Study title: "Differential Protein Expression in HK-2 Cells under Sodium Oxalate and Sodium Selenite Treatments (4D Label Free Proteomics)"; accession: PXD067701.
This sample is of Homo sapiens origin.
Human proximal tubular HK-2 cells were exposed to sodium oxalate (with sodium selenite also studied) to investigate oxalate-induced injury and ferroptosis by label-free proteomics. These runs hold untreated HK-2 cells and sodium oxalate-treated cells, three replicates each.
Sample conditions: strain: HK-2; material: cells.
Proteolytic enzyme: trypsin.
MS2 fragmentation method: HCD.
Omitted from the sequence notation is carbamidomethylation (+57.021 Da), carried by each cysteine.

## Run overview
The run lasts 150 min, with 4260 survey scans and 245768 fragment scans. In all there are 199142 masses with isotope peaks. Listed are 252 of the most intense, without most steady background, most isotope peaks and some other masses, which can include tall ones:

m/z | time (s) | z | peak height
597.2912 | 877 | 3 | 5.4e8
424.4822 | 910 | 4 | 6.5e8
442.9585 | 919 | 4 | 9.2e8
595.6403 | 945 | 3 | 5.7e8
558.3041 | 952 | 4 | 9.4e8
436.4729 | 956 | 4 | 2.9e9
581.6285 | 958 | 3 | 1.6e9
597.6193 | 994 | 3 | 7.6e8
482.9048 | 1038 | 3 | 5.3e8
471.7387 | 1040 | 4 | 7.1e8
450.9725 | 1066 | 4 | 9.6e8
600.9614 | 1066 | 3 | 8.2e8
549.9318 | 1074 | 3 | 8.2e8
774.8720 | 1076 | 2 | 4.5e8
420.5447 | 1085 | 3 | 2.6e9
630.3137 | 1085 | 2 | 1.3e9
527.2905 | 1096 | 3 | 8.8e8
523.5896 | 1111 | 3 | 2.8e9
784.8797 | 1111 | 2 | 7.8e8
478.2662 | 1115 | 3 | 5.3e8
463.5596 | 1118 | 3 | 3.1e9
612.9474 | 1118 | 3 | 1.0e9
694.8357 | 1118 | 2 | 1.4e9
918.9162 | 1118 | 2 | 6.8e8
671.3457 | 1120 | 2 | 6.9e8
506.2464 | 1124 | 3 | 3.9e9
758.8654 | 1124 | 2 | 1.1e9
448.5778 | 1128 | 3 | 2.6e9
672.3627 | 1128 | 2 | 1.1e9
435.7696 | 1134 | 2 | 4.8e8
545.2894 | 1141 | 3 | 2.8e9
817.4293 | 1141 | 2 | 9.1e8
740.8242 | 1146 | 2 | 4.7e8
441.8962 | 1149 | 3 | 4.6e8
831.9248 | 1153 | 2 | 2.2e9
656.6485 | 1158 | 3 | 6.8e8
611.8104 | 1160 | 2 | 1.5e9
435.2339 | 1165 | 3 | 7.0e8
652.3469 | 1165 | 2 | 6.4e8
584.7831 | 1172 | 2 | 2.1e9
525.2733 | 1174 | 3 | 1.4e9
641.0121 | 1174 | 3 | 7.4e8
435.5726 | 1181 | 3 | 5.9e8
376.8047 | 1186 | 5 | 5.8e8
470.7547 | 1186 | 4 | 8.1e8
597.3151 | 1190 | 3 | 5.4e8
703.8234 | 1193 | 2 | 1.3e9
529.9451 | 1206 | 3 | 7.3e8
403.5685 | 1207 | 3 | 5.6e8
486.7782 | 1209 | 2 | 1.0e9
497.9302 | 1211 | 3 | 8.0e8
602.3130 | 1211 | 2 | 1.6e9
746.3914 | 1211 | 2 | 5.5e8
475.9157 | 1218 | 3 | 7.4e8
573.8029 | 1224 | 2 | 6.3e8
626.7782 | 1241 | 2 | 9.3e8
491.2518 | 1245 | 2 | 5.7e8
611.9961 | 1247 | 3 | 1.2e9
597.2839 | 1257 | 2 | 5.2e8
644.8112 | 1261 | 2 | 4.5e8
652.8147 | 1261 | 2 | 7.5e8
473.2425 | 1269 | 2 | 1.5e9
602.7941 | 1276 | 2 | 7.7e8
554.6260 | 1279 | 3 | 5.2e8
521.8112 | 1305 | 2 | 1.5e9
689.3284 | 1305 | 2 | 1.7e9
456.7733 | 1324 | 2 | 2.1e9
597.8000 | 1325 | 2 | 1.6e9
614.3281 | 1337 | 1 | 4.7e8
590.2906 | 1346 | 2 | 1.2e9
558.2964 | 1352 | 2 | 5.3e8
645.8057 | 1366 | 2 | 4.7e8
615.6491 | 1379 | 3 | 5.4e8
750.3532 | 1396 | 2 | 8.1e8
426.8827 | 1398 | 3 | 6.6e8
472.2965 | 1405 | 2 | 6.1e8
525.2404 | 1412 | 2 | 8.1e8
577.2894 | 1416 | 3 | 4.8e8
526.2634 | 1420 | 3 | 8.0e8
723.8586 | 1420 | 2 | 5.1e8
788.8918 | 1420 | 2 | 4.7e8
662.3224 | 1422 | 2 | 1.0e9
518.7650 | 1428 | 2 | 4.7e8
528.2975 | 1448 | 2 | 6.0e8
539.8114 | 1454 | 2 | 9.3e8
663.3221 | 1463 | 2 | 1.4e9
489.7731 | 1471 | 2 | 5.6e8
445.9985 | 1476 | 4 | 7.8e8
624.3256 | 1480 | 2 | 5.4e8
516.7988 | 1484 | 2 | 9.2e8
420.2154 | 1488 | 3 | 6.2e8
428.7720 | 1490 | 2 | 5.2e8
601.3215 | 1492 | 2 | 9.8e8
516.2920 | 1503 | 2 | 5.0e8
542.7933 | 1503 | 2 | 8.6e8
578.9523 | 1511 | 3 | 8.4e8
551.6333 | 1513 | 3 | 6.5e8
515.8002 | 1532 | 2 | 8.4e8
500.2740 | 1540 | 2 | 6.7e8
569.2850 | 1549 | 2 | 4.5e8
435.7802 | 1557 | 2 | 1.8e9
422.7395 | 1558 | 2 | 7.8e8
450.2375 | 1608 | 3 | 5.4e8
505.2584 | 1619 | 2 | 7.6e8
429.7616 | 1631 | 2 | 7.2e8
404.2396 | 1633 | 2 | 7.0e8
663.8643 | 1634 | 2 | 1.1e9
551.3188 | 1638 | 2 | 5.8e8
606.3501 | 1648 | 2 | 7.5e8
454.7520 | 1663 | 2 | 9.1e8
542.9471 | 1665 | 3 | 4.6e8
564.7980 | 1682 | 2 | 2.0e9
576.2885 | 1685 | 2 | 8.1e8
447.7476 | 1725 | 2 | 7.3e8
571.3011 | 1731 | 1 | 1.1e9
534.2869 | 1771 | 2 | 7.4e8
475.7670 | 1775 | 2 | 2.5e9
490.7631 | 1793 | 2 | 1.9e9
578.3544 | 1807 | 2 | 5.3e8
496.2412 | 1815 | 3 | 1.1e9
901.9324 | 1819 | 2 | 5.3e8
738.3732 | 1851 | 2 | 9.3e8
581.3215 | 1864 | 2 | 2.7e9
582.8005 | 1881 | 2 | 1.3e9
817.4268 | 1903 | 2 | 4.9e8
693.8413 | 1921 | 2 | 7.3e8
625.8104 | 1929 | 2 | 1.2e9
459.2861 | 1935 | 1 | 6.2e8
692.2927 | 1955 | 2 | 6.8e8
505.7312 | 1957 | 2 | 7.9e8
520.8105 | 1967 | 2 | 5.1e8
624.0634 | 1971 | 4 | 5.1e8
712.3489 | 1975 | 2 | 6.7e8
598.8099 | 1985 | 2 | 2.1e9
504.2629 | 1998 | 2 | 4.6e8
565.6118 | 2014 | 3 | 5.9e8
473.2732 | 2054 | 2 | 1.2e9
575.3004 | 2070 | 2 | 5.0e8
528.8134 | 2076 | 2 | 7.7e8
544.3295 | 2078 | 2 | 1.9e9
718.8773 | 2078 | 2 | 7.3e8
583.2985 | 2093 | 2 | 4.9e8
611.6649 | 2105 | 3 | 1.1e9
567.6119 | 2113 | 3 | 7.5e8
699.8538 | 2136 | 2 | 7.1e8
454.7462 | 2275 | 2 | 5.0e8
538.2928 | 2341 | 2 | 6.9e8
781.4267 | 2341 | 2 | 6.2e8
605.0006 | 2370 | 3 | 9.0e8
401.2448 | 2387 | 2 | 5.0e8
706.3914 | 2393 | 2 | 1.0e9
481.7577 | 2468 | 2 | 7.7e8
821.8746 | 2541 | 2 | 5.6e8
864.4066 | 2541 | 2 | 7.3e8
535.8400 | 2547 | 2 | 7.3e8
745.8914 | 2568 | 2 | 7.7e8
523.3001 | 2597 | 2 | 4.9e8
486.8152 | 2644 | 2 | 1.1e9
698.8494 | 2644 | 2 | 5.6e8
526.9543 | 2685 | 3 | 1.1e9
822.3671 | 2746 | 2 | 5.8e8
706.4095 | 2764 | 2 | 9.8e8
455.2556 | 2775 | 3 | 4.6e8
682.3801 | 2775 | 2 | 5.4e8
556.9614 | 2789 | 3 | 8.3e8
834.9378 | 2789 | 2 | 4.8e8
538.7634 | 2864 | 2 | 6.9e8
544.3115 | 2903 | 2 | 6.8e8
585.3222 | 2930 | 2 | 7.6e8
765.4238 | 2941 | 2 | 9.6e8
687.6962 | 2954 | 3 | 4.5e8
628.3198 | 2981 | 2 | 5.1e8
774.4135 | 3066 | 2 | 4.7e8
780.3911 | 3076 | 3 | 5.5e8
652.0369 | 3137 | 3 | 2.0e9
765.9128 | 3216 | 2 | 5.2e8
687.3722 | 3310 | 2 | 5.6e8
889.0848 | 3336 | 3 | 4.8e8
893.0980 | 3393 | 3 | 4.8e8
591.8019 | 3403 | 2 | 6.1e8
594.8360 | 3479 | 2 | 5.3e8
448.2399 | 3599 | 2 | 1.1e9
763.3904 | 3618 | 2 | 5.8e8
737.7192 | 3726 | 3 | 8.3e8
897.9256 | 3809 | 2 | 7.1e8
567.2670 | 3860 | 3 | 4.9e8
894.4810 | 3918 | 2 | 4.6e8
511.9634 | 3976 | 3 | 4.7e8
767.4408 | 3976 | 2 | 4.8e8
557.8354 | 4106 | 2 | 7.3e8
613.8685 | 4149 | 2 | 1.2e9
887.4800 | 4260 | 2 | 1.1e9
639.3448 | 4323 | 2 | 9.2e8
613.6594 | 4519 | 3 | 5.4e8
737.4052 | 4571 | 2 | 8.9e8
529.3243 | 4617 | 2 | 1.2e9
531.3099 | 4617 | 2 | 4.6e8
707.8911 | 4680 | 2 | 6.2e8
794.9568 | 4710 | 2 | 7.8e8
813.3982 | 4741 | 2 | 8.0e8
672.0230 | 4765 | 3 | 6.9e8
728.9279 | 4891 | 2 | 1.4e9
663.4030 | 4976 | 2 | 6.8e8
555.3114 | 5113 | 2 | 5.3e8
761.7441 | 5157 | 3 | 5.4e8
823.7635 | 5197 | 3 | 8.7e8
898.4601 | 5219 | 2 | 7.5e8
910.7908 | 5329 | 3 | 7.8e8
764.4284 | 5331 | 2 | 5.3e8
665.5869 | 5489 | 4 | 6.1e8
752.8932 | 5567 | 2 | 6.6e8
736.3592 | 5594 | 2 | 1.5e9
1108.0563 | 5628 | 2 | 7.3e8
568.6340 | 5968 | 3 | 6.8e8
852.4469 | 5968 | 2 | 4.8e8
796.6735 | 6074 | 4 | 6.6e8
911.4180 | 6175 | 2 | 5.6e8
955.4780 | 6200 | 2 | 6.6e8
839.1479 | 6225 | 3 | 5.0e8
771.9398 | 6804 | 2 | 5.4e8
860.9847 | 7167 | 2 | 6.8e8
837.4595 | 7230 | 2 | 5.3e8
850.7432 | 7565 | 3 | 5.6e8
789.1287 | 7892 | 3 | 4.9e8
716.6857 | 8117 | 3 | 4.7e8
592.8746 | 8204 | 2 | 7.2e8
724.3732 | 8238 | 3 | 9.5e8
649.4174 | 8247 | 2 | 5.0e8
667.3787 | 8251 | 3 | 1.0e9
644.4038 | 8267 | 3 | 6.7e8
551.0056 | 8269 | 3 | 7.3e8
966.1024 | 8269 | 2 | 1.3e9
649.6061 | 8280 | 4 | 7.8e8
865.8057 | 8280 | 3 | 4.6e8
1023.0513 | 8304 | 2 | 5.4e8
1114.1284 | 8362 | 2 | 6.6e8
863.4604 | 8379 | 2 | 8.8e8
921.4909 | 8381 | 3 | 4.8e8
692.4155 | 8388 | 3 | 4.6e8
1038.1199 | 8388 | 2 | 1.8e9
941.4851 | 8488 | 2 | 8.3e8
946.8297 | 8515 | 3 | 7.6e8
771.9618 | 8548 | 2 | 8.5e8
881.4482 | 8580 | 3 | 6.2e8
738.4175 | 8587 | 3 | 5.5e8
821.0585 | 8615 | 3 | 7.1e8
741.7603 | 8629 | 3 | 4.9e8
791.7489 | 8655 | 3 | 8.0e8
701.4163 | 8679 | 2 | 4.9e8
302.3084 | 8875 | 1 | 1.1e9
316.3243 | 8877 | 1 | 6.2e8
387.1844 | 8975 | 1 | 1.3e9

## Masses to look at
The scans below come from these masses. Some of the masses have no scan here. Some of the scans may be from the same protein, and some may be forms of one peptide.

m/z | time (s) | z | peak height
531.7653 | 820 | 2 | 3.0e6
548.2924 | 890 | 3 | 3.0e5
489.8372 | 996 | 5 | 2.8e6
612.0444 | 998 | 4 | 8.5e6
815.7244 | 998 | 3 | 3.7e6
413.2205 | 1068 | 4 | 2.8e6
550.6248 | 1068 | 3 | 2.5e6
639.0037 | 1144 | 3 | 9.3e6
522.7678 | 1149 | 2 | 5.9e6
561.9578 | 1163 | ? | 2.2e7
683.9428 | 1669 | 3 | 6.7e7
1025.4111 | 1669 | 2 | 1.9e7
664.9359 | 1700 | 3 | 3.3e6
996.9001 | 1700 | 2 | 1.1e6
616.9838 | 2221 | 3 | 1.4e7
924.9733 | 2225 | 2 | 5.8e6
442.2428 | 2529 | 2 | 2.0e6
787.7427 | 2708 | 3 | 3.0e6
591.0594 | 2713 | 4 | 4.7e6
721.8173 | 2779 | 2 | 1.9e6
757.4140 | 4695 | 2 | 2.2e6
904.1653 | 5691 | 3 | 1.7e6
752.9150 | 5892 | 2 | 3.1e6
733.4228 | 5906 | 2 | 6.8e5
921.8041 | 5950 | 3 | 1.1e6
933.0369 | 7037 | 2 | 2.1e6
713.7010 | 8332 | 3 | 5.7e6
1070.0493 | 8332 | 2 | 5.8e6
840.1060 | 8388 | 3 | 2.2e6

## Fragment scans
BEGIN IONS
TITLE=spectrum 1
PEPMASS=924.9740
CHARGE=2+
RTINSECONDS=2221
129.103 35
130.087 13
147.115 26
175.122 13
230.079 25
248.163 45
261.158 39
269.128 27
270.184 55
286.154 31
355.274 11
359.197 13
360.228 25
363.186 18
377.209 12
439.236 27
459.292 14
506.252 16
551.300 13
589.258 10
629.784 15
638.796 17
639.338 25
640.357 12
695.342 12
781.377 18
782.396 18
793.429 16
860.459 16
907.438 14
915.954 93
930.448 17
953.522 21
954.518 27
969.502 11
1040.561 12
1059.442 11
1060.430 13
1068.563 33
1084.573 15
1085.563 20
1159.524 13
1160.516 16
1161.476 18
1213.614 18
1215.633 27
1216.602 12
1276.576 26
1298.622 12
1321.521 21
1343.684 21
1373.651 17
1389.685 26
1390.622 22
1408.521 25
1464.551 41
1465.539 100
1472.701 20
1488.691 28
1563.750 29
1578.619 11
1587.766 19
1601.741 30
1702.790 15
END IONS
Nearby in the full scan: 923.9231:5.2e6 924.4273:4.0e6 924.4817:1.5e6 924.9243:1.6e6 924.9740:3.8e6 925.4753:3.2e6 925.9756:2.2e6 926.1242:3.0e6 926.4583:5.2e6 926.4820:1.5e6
Fragment matches: y1 +K = 147.115 | y2 +T = 248.163 | y3 +E = 377.209 | y4 +E = 506.252 | y6 +FQ = 781.377 | y11 = 1298.622 | y14 +PPA = 1563.750 | y14++ = 782.396 | y15++ +R = 860.459 | b2 +ER = 286.154 | b5 +PPA = 551.300 | b9 = 969.502 | b10 +V = 1068.563 | b11 +F = 1215.633 | b12 +Q = 1343.684 | b13 +E = 1472.701 | b14 +E = 1601.741 | b15 +T = 1702.790 | y1-H2O = 129.103 | y1-NH3 = 130.087 | y3-H2O = 359.197 | b2-NH3 = 269.128 | a10 = 1040.561 | precursor-H2O++ = 915.954
What it could be: {"ERPPAPSSFVFQEETK": 0.99}
From: A-kinase anchor protein 12 (AKAP12, Q02952)

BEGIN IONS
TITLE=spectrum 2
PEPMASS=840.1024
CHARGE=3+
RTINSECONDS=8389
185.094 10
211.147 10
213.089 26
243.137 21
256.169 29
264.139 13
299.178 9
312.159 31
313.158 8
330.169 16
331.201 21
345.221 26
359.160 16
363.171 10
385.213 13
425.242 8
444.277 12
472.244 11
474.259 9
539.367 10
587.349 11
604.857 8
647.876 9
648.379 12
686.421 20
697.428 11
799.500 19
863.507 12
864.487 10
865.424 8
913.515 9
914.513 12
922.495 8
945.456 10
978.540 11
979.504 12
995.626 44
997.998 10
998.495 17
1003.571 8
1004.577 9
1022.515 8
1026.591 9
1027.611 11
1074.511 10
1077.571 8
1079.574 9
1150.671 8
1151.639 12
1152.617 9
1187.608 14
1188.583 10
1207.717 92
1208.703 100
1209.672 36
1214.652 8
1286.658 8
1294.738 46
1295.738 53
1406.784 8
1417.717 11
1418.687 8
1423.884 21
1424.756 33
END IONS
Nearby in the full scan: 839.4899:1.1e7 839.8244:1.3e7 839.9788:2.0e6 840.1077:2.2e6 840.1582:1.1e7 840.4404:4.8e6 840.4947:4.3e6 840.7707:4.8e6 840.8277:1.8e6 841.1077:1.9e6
Fragment matches: y7 = 865.424 | y9 +VI = 1077.571 | y16++ = 997.998 | b3 +VPD = 312.159 | b11-H2O = 1286.658 | b17-NH3++ = 998.495
What it could be: {"VPDVLFYDNIQHVIVMEDMLK": 0.60}
From: von Willebrand factor A domain-containing protein 8 (VWA8, A3KMH1), if the peptide is right

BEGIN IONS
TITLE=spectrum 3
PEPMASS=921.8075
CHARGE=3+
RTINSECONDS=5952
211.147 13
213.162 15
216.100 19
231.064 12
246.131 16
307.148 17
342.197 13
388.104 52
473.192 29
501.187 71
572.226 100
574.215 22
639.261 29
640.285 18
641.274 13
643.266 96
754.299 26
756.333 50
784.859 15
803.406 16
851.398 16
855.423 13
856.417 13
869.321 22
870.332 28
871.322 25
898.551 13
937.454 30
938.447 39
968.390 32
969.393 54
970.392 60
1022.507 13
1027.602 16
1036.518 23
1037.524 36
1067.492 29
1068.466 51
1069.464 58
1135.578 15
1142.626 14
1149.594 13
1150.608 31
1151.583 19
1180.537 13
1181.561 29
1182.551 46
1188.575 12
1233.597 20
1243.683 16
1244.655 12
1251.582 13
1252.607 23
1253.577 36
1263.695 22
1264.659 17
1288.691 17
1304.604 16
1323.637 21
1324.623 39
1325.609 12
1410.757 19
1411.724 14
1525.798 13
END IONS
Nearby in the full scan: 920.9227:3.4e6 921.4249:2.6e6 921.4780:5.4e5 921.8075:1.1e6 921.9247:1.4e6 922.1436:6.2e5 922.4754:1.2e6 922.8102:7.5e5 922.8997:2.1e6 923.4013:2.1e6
Fragment matches: y8 = 898.551 | y9 +E = 1027.602 | y10 +D = 1142.626 | y11 +T = 1243.683 | y14 +GPQ = 1525.798 | y23++ = 1325.609 | b2 +IV = 213.162 | b3 +E = 342.197 | b7 = 803.406
What it could be: {"IVETICSCFQGPQTDEGVQLQIIK": 0.90}
From: Brefeldin A-inhibited guanine nucleotide-exchange protein 2 (ARFGEF2, Q9Y6D5)

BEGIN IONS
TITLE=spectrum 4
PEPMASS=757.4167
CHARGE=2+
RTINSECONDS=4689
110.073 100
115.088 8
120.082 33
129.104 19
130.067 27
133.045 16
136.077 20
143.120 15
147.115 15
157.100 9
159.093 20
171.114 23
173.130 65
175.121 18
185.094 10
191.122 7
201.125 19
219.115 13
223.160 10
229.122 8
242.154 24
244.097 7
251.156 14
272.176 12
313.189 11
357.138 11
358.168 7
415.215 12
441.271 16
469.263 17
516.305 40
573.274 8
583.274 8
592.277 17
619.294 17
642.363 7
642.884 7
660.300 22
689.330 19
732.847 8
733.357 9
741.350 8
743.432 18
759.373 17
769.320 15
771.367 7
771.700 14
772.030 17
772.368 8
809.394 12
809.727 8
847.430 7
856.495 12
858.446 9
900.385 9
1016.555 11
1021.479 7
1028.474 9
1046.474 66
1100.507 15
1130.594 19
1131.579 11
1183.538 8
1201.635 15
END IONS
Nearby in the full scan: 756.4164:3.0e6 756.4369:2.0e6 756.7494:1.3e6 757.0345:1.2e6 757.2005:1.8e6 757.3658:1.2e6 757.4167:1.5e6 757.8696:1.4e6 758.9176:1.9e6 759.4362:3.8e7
Fragment matches: y1 +R = 175.121 | y4 +PLM = 516.305 | y6 +NI = 743.432 | y8 +CI = 1016.555 | y9 +N = 1130.594 | y10 +A = 1201.635 | b2 +AV = 171.114 | b3 +A = 242.154 | b4 +A = 313.189 | a2 = 143.120 | immonium C(cam) = 133.045
What it could be: {"AVAAANCINIPLMR": 0.99}
From: Sideroflexin-3 (SFXN3, Q9BWM7) (or a close relative)

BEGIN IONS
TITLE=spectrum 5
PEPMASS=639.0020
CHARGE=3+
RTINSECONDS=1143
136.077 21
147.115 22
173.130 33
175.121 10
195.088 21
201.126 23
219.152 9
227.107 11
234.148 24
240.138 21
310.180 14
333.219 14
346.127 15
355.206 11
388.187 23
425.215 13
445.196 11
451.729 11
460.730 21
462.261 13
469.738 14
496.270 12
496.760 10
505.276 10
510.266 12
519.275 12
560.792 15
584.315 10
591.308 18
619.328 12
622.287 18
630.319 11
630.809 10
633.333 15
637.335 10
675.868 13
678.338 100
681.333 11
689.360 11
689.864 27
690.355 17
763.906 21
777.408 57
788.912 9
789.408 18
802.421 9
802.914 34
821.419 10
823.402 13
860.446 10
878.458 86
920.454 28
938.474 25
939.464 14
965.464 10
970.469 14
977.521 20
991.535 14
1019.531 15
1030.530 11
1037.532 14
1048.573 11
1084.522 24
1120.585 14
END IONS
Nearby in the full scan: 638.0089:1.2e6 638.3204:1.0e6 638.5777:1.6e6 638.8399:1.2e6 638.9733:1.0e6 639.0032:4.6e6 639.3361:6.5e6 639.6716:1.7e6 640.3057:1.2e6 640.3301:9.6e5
Fragment matches: y1 +K = 147.115 | y2 +S = 234.148 | y3 +V = 333.219 | y4 +E = 462.261 | y5 +E = 591.308 | y6 +S = 678.338 | y7 +V = 777.408 | y8 +T = 878.458 | y9 +V = 977.521 | y10 +A = 1048.573 | b5 = 637.335 | b8 +ETA = 938.474 | b8++ = 469.738 | b9 +V = 1037.532 | b9++ = 519.275 | b11++ +TV = 619.328 | y8-H2O = 860.446 | y10-H2O = 1030.530 | b2-H2O = 240.138 | b7-H2O++ = 425.215 | b8-H2O = 920.454 | b8-H2O++ = 460.730 | b9-H2O = 1019.531 | b9-H2O++ = 510.266 | b10-H2O = 1120.585 | b10-H2O++ = 560.792 | precursor-NH3+++ = 633.333 | internal VT-CO = 173.130 | internal VT = 201.126 | internal SEE = 346.127 | internal VSEE = 445.196
What it could be: {"EKLEHETAVTVSEEVSK": 0.99}
From: A-kinase anchor protein 12 (AKAP12, Q02952)

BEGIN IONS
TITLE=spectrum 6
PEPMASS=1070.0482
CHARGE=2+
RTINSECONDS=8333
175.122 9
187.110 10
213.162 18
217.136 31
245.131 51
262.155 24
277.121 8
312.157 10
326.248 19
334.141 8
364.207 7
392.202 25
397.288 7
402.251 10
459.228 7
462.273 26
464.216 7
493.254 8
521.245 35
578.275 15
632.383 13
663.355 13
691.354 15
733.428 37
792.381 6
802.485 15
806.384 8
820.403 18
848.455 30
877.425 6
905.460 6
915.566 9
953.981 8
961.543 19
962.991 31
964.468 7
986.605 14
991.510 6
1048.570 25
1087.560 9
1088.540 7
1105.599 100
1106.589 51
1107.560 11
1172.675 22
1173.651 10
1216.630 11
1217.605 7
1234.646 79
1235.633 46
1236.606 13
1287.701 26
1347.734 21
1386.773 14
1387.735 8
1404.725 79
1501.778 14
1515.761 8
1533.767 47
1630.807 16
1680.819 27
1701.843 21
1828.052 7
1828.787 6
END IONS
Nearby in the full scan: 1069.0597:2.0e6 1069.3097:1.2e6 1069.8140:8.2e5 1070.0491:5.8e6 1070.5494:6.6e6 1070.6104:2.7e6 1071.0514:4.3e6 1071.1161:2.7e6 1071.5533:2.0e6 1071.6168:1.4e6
Fragment matches: y1 +R = 175.122 | y2 +S = 262.155 | y4 +TV = 462.273 | y6 +GI = 632.383 | y7 +T = 733.428 | y8 +D = 848.455 | y9 +I = 961.543 | y10 +S = 1048.570 | y11 +G = 1105.599 | y12 +E = 1234.646 | y13 +L = 1347.734 | y14 +G = 1404.725 | y15 +E = 1533.767 | y16 +F = 1680.819 | y18++ +PF = 962.991 | b3 +DVP = 312.157 | b4 +F = 459.228 | y2-NH3 = 245.131 | y11-H2O = 1087.560 | y11-NH3 = 1088.540 | y12-H2O = 1216.630 | y12-NH3 = 1217.605 | y14-NH3 = 1387.735 | y15-H2O = 1515.761 | y17-H2O++ = 905.460 | y18-H2O++ = 953.981 | a2 = 187.110 | internal FE = 277.121 | internal FEG = 334.141 | internal PFF = 392.202 | internal PFFE = 521.245 | internal PFFEGL = 691.354
What it could be: {"DVPFFEGLEGSIDTGITVSR": 0.99}
From: A-kinase anchor protein 12 (AKAP12, Q02952)

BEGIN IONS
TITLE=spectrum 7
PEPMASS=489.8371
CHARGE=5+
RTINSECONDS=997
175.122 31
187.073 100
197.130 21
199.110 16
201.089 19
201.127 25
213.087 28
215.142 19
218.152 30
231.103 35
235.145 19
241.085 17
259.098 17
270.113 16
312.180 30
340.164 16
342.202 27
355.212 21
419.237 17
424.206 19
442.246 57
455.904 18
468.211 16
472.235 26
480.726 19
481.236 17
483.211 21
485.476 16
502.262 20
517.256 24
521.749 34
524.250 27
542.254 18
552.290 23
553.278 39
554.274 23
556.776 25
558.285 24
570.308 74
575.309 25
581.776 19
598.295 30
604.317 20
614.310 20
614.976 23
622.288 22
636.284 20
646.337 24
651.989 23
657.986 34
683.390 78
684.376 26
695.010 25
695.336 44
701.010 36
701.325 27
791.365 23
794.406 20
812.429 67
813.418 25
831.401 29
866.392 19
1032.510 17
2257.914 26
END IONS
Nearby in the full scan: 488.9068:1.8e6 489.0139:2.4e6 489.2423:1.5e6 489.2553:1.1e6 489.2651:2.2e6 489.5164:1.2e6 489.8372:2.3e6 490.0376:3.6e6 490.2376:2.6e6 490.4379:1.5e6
Fragment matches: y2 +AK = 218.152 | y3 +H = 355.212 | y4 +S = 442.246 | y5 +Q = 570.308 | y6 +L = 683.390 | y6++ = 342.202 | y7 +E = 812.429 | y16+++ = 614.976 | y17+++ +E = 657.986 | y18+++ +E = 701.010 | b2 +GE = 187.073 | y2-NH3 = 201.127 | y5-H2O = 552.290 | y5-NH3 = 553.278 | y14-NH3++ = 813.418
What it could be: {"GEGTEEAECKKDDALELQSHAK": 0.90}
From: A-kinase anchor protein 12 (AKAP12, Q02952)

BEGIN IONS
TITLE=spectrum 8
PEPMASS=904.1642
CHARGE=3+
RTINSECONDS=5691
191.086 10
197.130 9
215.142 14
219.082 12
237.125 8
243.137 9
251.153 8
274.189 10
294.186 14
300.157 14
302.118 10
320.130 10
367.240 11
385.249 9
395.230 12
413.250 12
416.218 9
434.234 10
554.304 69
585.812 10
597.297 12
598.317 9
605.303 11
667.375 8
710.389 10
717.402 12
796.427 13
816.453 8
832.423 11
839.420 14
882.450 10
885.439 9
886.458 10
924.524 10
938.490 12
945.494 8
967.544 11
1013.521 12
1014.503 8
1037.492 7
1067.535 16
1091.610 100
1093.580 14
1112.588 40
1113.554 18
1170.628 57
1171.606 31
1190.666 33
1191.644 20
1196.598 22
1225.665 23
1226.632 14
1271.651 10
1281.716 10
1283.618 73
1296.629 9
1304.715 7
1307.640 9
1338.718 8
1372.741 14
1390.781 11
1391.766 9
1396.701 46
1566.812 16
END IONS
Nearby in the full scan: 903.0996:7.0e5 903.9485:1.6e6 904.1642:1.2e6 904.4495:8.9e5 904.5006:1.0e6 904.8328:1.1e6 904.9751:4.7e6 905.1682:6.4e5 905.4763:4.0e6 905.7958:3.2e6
Fragment matches: y2 +VR = 274.189 | y6 = 717.402 | y7 +V = 816.453 | y8 +E = 945.494 | y10 +PQ = 1170.628 | y10++ = 585.812 | y11 +T = 1271.651 | b8 = 885.439 | b10 +GA = 1013.521 | b11 +V = 1112.588 | b12 +I = 1225.665 | b13 +I = 1338.718
What it could be: {"YLATAHIDGAVIITTPQEVSLQDVR": 0.90}
From: Cytosolic Fe-S cluster assembly factor NUBP1 (NUBP1, P53384)

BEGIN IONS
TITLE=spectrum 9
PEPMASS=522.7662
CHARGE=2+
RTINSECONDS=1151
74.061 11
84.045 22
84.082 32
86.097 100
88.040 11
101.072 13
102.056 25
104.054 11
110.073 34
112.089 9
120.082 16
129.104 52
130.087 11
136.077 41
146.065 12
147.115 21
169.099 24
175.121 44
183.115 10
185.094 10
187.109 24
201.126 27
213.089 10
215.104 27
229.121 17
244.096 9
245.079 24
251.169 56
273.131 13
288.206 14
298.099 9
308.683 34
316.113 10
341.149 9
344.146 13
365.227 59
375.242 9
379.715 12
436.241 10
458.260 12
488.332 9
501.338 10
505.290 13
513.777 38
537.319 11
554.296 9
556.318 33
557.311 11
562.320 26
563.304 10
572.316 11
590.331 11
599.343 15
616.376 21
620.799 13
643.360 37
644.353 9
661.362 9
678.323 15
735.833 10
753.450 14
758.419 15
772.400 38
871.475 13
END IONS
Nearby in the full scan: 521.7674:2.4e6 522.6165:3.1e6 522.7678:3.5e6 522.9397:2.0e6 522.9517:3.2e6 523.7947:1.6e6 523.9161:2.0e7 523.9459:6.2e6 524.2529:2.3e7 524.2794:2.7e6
Fragment matches: y1 +K = 147.115 | y6 = 643.360 | y7 +E = 772.400 | y8 +V = 871.475 | y8++ = 436.241 | b2 +(ac)-MV = 273.131 | y1-H2O = 129.104 | y1-NH3 = 130.087 | y2-NH3 = 187.109 | a1 = 146.065 | immonium E-H2O = 84.045 | immonium K-NH3 = 84.082 | immonium D = 88.040 | immonium E = 102.056 | immonium M = 104.054 | immonium R-NH3 = 112.089
What it could be: {"(ac)-MVEADRPGK": 0.70}
From: RNA-binding motif protein, X chromosome (RBMX, P38159) (or a close relative), if the peptide is right

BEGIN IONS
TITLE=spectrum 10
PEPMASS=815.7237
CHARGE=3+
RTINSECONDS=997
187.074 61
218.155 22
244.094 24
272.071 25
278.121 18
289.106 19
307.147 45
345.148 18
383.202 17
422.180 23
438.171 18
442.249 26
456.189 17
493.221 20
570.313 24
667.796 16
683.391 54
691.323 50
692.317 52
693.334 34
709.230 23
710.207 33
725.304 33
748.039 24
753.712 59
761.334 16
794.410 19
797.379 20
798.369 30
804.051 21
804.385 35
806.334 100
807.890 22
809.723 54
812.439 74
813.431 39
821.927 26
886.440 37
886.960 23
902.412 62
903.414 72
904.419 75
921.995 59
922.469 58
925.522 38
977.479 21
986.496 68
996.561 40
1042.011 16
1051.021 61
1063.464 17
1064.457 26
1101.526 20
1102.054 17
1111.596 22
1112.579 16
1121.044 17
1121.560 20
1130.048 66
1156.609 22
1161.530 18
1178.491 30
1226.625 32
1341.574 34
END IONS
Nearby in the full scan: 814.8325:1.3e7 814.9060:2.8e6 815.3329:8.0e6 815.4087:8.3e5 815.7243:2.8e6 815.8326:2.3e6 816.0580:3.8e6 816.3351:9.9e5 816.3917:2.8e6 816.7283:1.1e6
The same neutral mass as scan 7, at another charge and at about the same time. The peaks in common include that scan's b2, y2, y4, y5, y6 and y7.
Fragment matches: y2 +AK = 218.155 | y4 +SH = 442.249 | y5 +Q = 570.313 | y6 +L = 683.391 | y7 +E = 812.439 | y8 +L = 925.522 | y9 +A = 996.561 | y10 +D = 1111.596 | y11 +D = 1226.625 | y14++ +CKK = 821.927 | y15++ +E = 886.440 | y17++ +EA = 986.496 | y18++ +E = 1051.021 | y19++ +T = 1101.526 | y20++ +G = 1130.048 | b2 +GE = 187.074 | b3 +G = 244.094 | b4 +T = 345.148 | b12++ = 667.796 | b13++ +D = 725.304 | y17-H2O++ = 977.479 | y18-H2O++ = 1042.011 | y20-H2O++ = 1121.044 | precursor-H2O+++ = 809.723
What it could be: {"GEGTEEAECKKDDALELQSHAK": 0.99}
From: A-kinase anchor protein 12 (AKAP12, Q02952)

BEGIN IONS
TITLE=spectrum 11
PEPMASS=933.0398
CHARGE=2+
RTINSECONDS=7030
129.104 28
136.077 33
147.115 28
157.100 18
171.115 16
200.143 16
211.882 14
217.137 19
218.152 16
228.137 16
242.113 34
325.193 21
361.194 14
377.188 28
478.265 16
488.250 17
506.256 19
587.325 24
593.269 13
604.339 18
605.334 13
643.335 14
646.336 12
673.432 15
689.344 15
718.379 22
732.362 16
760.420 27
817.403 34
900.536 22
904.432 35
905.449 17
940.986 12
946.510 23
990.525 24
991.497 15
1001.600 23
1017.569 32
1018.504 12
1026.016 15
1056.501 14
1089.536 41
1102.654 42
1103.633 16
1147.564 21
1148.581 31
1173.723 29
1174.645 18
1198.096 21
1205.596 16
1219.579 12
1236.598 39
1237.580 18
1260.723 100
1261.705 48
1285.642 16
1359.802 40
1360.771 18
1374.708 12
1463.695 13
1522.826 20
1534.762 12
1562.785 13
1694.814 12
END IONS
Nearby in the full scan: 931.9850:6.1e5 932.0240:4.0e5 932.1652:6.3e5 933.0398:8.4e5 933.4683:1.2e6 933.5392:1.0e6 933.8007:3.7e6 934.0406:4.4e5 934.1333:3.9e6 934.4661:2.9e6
Fragment matches: y1 +K = 147.115 | y7 = 673.432 | y10 +GAV = 900.536 | y11 +T = 1001.600 | y12 +T = 1102.654 | y14 +SA = 1260.723 | y15 +V = 1359.802 | y16 +Y = 1522.826 | b2 +LG = 171.115 | b5 +TAY = 506.256 | b6 +V = 605.334 | y1-H2O = 129.104 | b4-H2O = 325.193 | b5-H2O = 488.250 | b6-H2O = 587.325 | internal GAV = 228.137 | immonium Y = 136.077
What it could be: {"LGTAYVSATTGAVATALGLK": 0.90}
From: Sideroflexin-3 (SFXN3, Q9BWM7)

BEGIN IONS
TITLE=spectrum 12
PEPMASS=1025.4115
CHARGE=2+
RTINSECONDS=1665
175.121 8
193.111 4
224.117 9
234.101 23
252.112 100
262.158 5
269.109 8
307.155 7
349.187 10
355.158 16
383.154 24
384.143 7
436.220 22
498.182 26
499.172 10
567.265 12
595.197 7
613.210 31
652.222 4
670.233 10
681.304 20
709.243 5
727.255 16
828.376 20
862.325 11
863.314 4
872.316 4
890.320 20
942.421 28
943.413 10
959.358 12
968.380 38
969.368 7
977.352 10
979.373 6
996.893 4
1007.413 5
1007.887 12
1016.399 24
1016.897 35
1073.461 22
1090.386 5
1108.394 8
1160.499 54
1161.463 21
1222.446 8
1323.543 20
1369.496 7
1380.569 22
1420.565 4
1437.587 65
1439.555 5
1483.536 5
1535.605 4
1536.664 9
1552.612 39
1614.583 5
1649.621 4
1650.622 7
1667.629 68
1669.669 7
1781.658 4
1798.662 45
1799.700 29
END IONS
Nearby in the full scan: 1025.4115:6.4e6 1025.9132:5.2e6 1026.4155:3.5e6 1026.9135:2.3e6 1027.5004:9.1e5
Fragment matches: y1 +R = 175.121 | y2 +S = 262.158 | y3 +S = 349.187 | y4 +S = 436.220 | y5 +M = 567.265 | y6 +N = 681.304 | y7 +F = 828.376 | y8 +N = 942.421 | y9 +M = 1073.461 | y10 +S = 1160.499 | y12 +GY = 1380.569 | y13 +G = 1437.587 | y17++ = 968.380 | y18++ +G = 996.893 | b3 +GGH = 252.112 | b4 +M = 383.154 | b5 +D = 498.182 | b6 +D = 613.210 | b7 +G = 670.233 | b8 +G = 727.255 | b9 +Y = 890.320 | b10 +S = 977.352 | b11 +M = 1108.394 | b12 +N = 1222.446 | b13 +F = 1369.496 | b14 +N = 1483.536 | b15 +M = 1614.583 | y13-NH3 = 1420.565 | y14-NH3 = 1535.605 | y15-NH3 = 1650.622 | y16-NH3 = 1781.658 | b3-H2O = 234.101 | b6-H2O = 595.197 | b7-H2O = 652.222 | b8-H2O = 709.243 | b9-H2O = 872.316 | b11-H2O = 1090.386 | a3 = 224.117 | a4 = 355.158 | a9 = 862.325 | precursor-H2O++ = 1016.399 | precursor-NH3++ = 1016.897 | internal HM = 269.109
What it could be: {"GGHMDDGGYSMNFNMSSSR": 0.99}
From: RNA-binding motif protein, X chromosome (RBMX, P38159) (or a close relative)

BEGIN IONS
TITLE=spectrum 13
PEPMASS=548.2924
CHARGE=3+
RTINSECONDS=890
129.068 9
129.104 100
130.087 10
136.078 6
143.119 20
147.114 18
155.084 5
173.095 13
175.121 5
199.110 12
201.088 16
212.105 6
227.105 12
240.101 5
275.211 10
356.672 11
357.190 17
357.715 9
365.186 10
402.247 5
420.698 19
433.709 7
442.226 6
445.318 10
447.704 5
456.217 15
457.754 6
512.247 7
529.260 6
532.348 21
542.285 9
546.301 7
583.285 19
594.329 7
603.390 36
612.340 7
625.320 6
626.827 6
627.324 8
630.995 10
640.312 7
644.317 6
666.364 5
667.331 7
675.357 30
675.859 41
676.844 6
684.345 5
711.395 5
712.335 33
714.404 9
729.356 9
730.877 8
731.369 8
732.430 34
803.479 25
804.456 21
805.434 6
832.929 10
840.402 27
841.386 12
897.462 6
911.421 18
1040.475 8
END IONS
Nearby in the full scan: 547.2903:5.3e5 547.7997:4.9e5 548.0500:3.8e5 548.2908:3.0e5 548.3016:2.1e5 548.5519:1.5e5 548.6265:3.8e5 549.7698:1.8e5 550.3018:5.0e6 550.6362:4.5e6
Fragment matches: y1 +K = 147.114 | y2 +K = 275.211 | y4 +GL = 445.318 | y5 +S = 532.348 | y6 +A = 603.390 | y7 +E = 732.430 | y8 +A = 803.479 | b2 +AE = 201.088 | b3 +R = 357.190 | b5 +PE = 583.285 | b6 +E = 712.335 | b6++ = 356.672 | b7 +Q = 840.402 | b7++ = 420.698 | b8 +A = 911.421 | b8++ = 456.217 | b9 +E = 1040.475 | y1-H2O = 129.104 | y1-NH3 = 130.087 | y7-H2O++ = 357.715 | y9-NH3++ = 457.754 | b8-NH3++ = 447.704 | a2 = 173.095 | precursor-H2O+++ = 542.285 | internal PE-CO = 199.110 | internal PE = 227.105 | internal ERPE = 512.247
What it could be: {"AERPEEQAEASGLKK": 0.99}
From: A-kinase anchor protein 12 (AKAP12, Q02952)

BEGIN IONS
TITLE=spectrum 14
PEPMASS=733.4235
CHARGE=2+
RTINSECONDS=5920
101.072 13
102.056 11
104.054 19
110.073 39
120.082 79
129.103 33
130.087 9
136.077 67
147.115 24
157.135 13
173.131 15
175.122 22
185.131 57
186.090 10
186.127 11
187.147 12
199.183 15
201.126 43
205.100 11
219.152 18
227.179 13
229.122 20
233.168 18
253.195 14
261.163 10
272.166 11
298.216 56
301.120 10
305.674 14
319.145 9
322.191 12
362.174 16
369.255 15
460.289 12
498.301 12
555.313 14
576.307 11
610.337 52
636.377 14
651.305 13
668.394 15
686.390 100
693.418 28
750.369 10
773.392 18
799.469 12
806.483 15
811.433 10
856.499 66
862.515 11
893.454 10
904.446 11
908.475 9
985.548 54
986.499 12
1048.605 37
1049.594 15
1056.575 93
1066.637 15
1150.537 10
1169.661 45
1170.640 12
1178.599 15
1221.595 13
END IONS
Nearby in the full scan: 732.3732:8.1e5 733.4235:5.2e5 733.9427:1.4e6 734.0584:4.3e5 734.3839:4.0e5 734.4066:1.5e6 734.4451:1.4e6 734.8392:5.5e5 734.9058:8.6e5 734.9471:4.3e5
Fragment matches: y1 +R = 175.122 | y6 = 636.377 | y7 +G = 693.418 | y8 +I = 806.483 | y9++ +L = 460.289 | y10 +F = 1066.637 | b2 +GQ = 186.090 | b3 +D = 301.120 | b12 = 1178.599 | y10-NH3 = 1049.594 | immonium Q = 101.072 | immonium F = 120.082
What it could be: {"GQDVFLIGPPGPLR": 0.70}
From: von Willebrand factor A domain-containing protein 8 (VWA8, A3KMH1), if the peptide is right

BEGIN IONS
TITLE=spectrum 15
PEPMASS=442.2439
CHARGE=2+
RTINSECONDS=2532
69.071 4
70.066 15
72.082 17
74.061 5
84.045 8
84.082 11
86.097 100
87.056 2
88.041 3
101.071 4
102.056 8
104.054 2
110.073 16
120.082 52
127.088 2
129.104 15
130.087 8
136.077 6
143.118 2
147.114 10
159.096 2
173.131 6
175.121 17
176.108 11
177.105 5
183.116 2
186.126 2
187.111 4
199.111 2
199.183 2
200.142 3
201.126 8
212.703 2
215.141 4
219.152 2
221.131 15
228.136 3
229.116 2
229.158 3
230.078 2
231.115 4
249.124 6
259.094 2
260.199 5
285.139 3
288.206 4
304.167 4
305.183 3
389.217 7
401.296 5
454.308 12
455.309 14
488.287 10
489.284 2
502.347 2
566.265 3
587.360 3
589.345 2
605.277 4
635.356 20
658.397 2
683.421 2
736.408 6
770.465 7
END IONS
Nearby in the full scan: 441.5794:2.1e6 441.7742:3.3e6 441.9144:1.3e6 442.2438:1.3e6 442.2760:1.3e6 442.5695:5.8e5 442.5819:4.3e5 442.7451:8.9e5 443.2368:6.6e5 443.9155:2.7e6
Fragment matches: y1 +R = 175.121 | y3 +VD = 389.217 | y4 +V = 488.287 | y5 +F = 635.356 | y6 +T = 736.408 | b2 +FT = 249.124 | b2-H2O = 231.115 | a2 = 221.131 | immonium V = 72.082 | immonium T = 74.061 | immonium D = 88.041 | immonium F = 120.082
What it could be: {"FTFVVDR": 0.98}
From: Lysocardiolipin acyltransferase 1 (LCLAT1, Q6UWP7)

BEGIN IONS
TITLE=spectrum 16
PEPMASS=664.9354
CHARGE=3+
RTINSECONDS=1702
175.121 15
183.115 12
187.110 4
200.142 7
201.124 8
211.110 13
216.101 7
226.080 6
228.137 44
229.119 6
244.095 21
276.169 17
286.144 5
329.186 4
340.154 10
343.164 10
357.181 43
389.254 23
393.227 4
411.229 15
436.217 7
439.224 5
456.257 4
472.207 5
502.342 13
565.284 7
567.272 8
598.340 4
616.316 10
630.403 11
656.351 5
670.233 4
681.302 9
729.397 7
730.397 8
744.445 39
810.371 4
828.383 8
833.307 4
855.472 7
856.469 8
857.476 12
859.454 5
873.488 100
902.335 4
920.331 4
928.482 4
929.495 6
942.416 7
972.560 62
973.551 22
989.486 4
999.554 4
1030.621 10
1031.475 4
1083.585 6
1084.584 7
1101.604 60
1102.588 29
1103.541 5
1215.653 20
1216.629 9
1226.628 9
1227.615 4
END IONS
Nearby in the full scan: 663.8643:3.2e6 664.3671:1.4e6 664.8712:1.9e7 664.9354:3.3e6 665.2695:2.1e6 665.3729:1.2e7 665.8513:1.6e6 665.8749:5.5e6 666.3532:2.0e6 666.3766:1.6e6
Compared with scan 12, this peptide measures about 57.02 Da lighter. The peaks in common include that scan's y1, y4, y5, y6, y7 and y8. Moved by the same mass: that scan's b8 to 670.233 (b7 here), b9 to 833.307 (b8 here), b10 to 920.331 (b9 here).
Fragment matches: y1 +R = 175.121 | y4 +SSS = 436.217 | y5 +M = 567.272 | y6 +N = 681.302 | y7 +F = 828.383 | y8 +N = 942.416 | b7 = 670.233 | b8 +Y = 833.307 | b9 +S = 920.331 | y7-H2O = 810.371 | b9-H2O = 902.335
What it could be: {"GHMDDGGYSMNFNMSSSR": 0.90}
From: RNA-binding motif protein, X chromosome (RBMX, P38159) (or a close relative)

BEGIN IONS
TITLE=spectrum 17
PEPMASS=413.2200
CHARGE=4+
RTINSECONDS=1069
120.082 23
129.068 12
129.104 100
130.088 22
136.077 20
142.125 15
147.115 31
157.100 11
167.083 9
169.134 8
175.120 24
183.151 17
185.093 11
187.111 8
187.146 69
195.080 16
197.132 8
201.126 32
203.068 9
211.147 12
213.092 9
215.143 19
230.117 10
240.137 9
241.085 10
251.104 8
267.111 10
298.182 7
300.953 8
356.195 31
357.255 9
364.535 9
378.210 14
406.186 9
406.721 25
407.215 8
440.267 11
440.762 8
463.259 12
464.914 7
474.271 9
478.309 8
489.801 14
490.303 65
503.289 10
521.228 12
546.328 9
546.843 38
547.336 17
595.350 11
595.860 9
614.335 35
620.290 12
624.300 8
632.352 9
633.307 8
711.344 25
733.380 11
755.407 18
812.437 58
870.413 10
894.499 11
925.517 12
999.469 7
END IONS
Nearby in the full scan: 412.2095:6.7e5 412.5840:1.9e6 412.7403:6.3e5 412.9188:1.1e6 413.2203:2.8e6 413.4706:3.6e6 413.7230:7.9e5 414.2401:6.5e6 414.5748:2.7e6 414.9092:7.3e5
Fragment matches: y1 +R = 175.120 | y7 = 755.407 | y7++ = 378.210 | b2++ +NR = 136.077 | b13++ = 633.307 | b13-H2O++ = 624.300
What it could be: {"NRAGSPSPQPSGELPR": 0.90}
From: Rho GTPase-activating protein 45 (ARHGAP45, Q92619)

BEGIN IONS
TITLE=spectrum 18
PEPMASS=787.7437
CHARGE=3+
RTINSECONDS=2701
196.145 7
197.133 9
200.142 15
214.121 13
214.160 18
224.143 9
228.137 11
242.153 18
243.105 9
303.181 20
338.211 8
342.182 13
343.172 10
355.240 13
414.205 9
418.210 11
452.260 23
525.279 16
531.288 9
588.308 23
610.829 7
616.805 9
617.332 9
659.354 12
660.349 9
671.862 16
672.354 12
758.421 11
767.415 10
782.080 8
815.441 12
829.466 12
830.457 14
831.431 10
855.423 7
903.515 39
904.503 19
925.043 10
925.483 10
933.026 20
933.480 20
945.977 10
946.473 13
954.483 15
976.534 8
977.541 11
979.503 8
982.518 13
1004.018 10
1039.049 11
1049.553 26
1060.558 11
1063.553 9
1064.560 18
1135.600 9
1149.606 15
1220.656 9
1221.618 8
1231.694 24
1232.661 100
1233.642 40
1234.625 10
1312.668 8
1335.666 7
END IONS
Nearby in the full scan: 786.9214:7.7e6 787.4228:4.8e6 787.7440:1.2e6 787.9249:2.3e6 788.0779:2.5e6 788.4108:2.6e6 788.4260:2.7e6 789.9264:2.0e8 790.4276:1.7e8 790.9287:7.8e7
Fragment matches: y5 = 588.308 | y7 +NI = 815.441 | y9 +PH = 1049.553 | y9++ = 525.279 | b2 +NL = 228.137 | b3 +D = 343.172 | b4 +A = 414.205 | b9 = 979.503 | b11 +VA = 1149.606 | b12 +Y = 1312.668 | b10-H2O = 1060.558 | a2 = 200.142 | precursor-NH3+++ = 782.080
What it could be: {"NLDAVHDITVAYPHNIPQSEK": 0.90}
From: Lysocardiolipin acyltransferase 1 (LCLAT1, Q6UWP7)

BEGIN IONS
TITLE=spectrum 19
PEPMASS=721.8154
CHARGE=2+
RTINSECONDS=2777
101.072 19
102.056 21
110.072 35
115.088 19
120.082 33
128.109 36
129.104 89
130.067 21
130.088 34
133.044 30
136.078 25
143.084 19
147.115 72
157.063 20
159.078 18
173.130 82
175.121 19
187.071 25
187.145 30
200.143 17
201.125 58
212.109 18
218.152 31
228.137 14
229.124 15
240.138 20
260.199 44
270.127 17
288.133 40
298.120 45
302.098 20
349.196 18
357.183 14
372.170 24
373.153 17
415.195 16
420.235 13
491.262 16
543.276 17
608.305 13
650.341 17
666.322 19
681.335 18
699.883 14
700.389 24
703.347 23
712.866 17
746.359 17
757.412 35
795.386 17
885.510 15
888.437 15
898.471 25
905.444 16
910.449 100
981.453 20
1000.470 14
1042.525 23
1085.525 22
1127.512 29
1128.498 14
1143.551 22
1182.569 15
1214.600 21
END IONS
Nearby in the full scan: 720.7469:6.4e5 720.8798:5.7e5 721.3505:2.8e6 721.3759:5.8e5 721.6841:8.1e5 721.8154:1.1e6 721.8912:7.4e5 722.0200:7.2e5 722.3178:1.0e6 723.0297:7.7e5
Fragment matches: y1 +K = 147.115 | y2 +A = 218.152 | y6 = 666.322 | y8 +PF = 910.449 | y10 +GC = 1127.512 | b3 +EWG = 373.153 | y1-H2O = 129.104 | y1-NH3 = 130.088 | y2-H2O = 200.143 | y2-NH3 = 201.125 | y7-H2O = 795.386 | b2-H2O = 298.120 | a1 = 102.056 | a2 = 288.133 | immonium F = 120.082 | immonium C(cam) = 133.044
What it could be: {"EWGCPFMETSAK": 0.70}
From: Ras-related protein Rap-2a (RAP2A, P10114) (or a close relative), if the peptide is right

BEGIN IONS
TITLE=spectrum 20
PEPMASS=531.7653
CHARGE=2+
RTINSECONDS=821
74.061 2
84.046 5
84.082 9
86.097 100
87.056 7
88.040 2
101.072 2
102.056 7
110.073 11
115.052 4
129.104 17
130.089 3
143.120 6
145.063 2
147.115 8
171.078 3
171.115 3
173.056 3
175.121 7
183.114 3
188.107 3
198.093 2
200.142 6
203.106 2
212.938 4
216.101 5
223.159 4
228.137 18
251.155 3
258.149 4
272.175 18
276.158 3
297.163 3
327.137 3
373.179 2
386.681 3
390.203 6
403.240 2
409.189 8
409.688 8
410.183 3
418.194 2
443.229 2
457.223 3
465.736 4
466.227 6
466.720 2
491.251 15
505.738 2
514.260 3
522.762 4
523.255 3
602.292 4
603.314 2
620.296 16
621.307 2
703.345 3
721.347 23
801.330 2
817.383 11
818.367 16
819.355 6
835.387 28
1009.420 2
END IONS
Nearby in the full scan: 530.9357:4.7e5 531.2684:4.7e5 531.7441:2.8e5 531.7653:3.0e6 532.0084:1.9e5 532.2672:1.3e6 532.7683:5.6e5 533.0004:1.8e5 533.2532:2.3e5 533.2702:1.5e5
Fragment matches: y1 +K = 147.115 | y2 +E = 276.158 | y3 +N = 390.203 | y4 +T = 491.251 | y5 +E = 620.296 | y6 +T = 721.347 | y7 +N = 835.387 | y7++ = 418.194 | b2 +GG = 115.052 | b3 +L = 228.137 | b5 +NT = 443.229 | y1-H2O = 129.104 | y1-NH3 = 130.089 | y2-H2O = 258.149 | y3-NH3 = 373.179 | y5-H2O = 602.292 | y7-H2O = 817.383 | y7-NH3 = 818.367 | y7-H2O++ = 409.189 | y7-NH3++ = 409.688 | y8-H2O++ = 465.736 | y8-NH3++ = 466.227 | a2 = 87.056 | a3 = 200.142 | precursor-H2O++ = 522.762 | precursor-NH3++ = 523.255 | internal GL-CO = 143.120 | internal GL = 171.115 | internal NT-CO = 188.107 | internal NT = 216.101 | immonium T = 74.061 | immonium E-H2O = 84.046 | immonium K-NH3 = 84.082 | immonium L/I = 86.097 | immonium E = 102.056
What it could be: {"GGLNTETNEK": 0.99}
From: RNA-binding motif protein, X chromosome (RBMX, P38159) (or a close relative)

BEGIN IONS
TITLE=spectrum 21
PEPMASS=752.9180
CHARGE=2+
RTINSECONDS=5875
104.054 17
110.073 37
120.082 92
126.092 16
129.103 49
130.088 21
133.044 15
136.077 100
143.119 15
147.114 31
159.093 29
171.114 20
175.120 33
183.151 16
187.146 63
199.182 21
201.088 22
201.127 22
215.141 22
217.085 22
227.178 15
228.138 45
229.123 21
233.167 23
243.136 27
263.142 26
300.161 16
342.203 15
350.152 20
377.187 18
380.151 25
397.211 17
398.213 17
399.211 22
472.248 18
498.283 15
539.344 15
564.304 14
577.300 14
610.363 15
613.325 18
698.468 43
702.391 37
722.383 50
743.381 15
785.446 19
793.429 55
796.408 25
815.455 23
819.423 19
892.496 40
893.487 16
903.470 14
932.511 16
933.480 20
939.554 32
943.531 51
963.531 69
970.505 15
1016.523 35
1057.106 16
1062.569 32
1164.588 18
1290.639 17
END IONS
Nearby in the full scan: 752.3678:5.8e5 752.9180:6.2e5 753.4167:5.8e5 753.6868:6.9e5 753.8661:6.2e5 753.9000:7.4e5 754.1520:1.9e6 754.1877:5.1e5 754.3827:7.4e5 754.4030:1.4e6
Fragment matches: y1 +R = 175.120 | y4 +ELF = 564.304 | y6 +GT = 722.383 | y7 +A = 793.429 | y7++ = 397.211 | y8 +V = 892.496 | y9 +A = 963.531 | b2 +EA = 201.088 | b6 = 613.325 | internal VAG = 228.138 | internal LEV = 342.203 | immonium F = 120.082
What it could be: {"EALEVAVAGTELFR": 0.99}
From: U3 small nucleolar RNA-associated protein 6 homolog (UTP6, Q9NYH9)

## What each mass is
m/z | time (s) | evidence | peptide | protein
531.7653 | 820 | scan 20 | GGLNTETNEK | RBMX (or a close relative)
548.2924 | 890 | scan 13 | AERPEEQAEASGLKK | AKAP12
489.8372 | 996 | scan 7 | GEGTEEAECKKDDALELQSHAK | AKAP12
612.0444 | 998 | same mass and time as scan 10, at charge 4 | GEGTEEAECKKDDALELQSHAK | AKAP12
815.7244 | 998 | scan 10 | GEGTEEAECKKDDALELQSHAK | AKAP12
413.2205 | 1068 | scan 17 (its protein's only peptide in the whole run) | NRAGSPSPQPSGELPR | ARHGAP45 (rests on one peptide)
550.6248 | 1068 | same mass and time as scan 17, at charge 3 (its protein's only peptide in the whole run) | NRAGSPSPQPSGELPR | ARHGAP45 (rests on one peptide)
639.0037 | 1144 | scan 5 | EKLEHETAVTVSEEVSK | AKAP12
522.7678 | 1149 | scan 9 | (ac)-MVEADRPGK (uncertain) | RBMX (or a close relative), if the peptide is right
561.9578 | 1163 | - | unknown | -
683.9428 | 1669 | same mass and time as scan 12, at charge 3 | GGHMDDGGYSMNFNMSSSR | RBMX (or a close relative)
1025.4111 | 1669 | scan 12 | GGHMDDGGYSMNFNMSSSR | RBMX (or a close relative)
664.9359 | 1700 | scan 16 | GHMDDGGYSMNFNMSSSR | RBMX (or a close relative)
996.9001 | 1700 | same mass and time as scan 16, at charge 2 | GHMDDGGYSMNFNMSSSR | RBMX (or a close relative)
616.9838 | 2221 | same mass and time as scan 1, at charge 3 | ERPPAPSSFVFQEETK | AKAP12
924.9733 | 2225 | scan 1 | ERPPAPSSFVFQEETK | AKAP12
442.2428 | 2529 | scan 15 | FTFVVDR | LCLAT1
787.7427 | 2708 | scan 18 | NLDAVHDITVAYPHNIPQSEK | LCLAT1
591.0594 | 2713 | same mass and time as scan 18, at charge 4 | NLDAVHDITVAYPHNIPQSEK | LCLAT1
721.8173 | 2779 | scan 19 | EWGCPFMETSAK (uncertain) | RAP2A (or a close relative), if the peptide is right
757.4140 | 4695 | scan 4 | AVAAANCINIPLMR | SFXN3 (or a close relative)
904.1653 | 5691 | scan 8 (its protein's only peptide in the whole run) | YLATAHIDGAVIITTPQEVSLQDVR | NUBP1 (rests on one peptide)
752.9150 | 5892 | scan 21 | EALEVAVAGTELFR | UTP6
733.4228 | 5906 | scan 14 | GQDVFLIGPPGPLR (uncertain) | VWA8, if the peptide is right
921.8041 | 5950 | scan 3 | IVETICSCFQGPQTDEGVQLQIIK | ARFGEF2
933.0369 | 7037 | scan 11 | LGTAYVSATTGAVATALGLK | SFXN3
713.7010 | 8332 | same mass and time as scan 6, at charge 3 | DVPFFEGLEGSIDTGITVSR | AKAP12
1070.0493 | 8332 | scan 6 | DVPFFEGLEGSIDTGITVSR | AKAP12
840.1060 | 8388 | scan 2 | VPDVLFYDNIQHVIVMEDMLK (uncertain) | VWA8, if the peptide is right

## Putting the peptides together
- Scans 1, 5, 6, 7, 10 and 13: 5 peptides of A-kinase anchor protein 12 (AKAP12, Q02952). These scans cover residues 1074-1088, 1219-1234, 1277-1296, 1306-1327 and 1356-1372 of its 1782 residues.
- Scans 4 and 11: 2 peptides of Sideroflexin-3 (SFXN3, Q9BWM7). These scans cover residues 146-165 and 183-196 of its 321 residues. 1 of the peptides could also come from a close relative.
- Scans 12, 16 and 20: 3 peptides of RNA-binding motif protein, X chromosome (RBMX, P38159). These scans cover residues 13-22 and 126-144 of its 391 residues. Each could also come from a close relative. Scan 9 may belong here too.
- Scans 15 and 18: 2 peptides of Lysocardiolipin acyltransferase 1 (LCLAT1, Q6UWP7). These scans cover residues 238-244 and 250-270 of its 414 residues.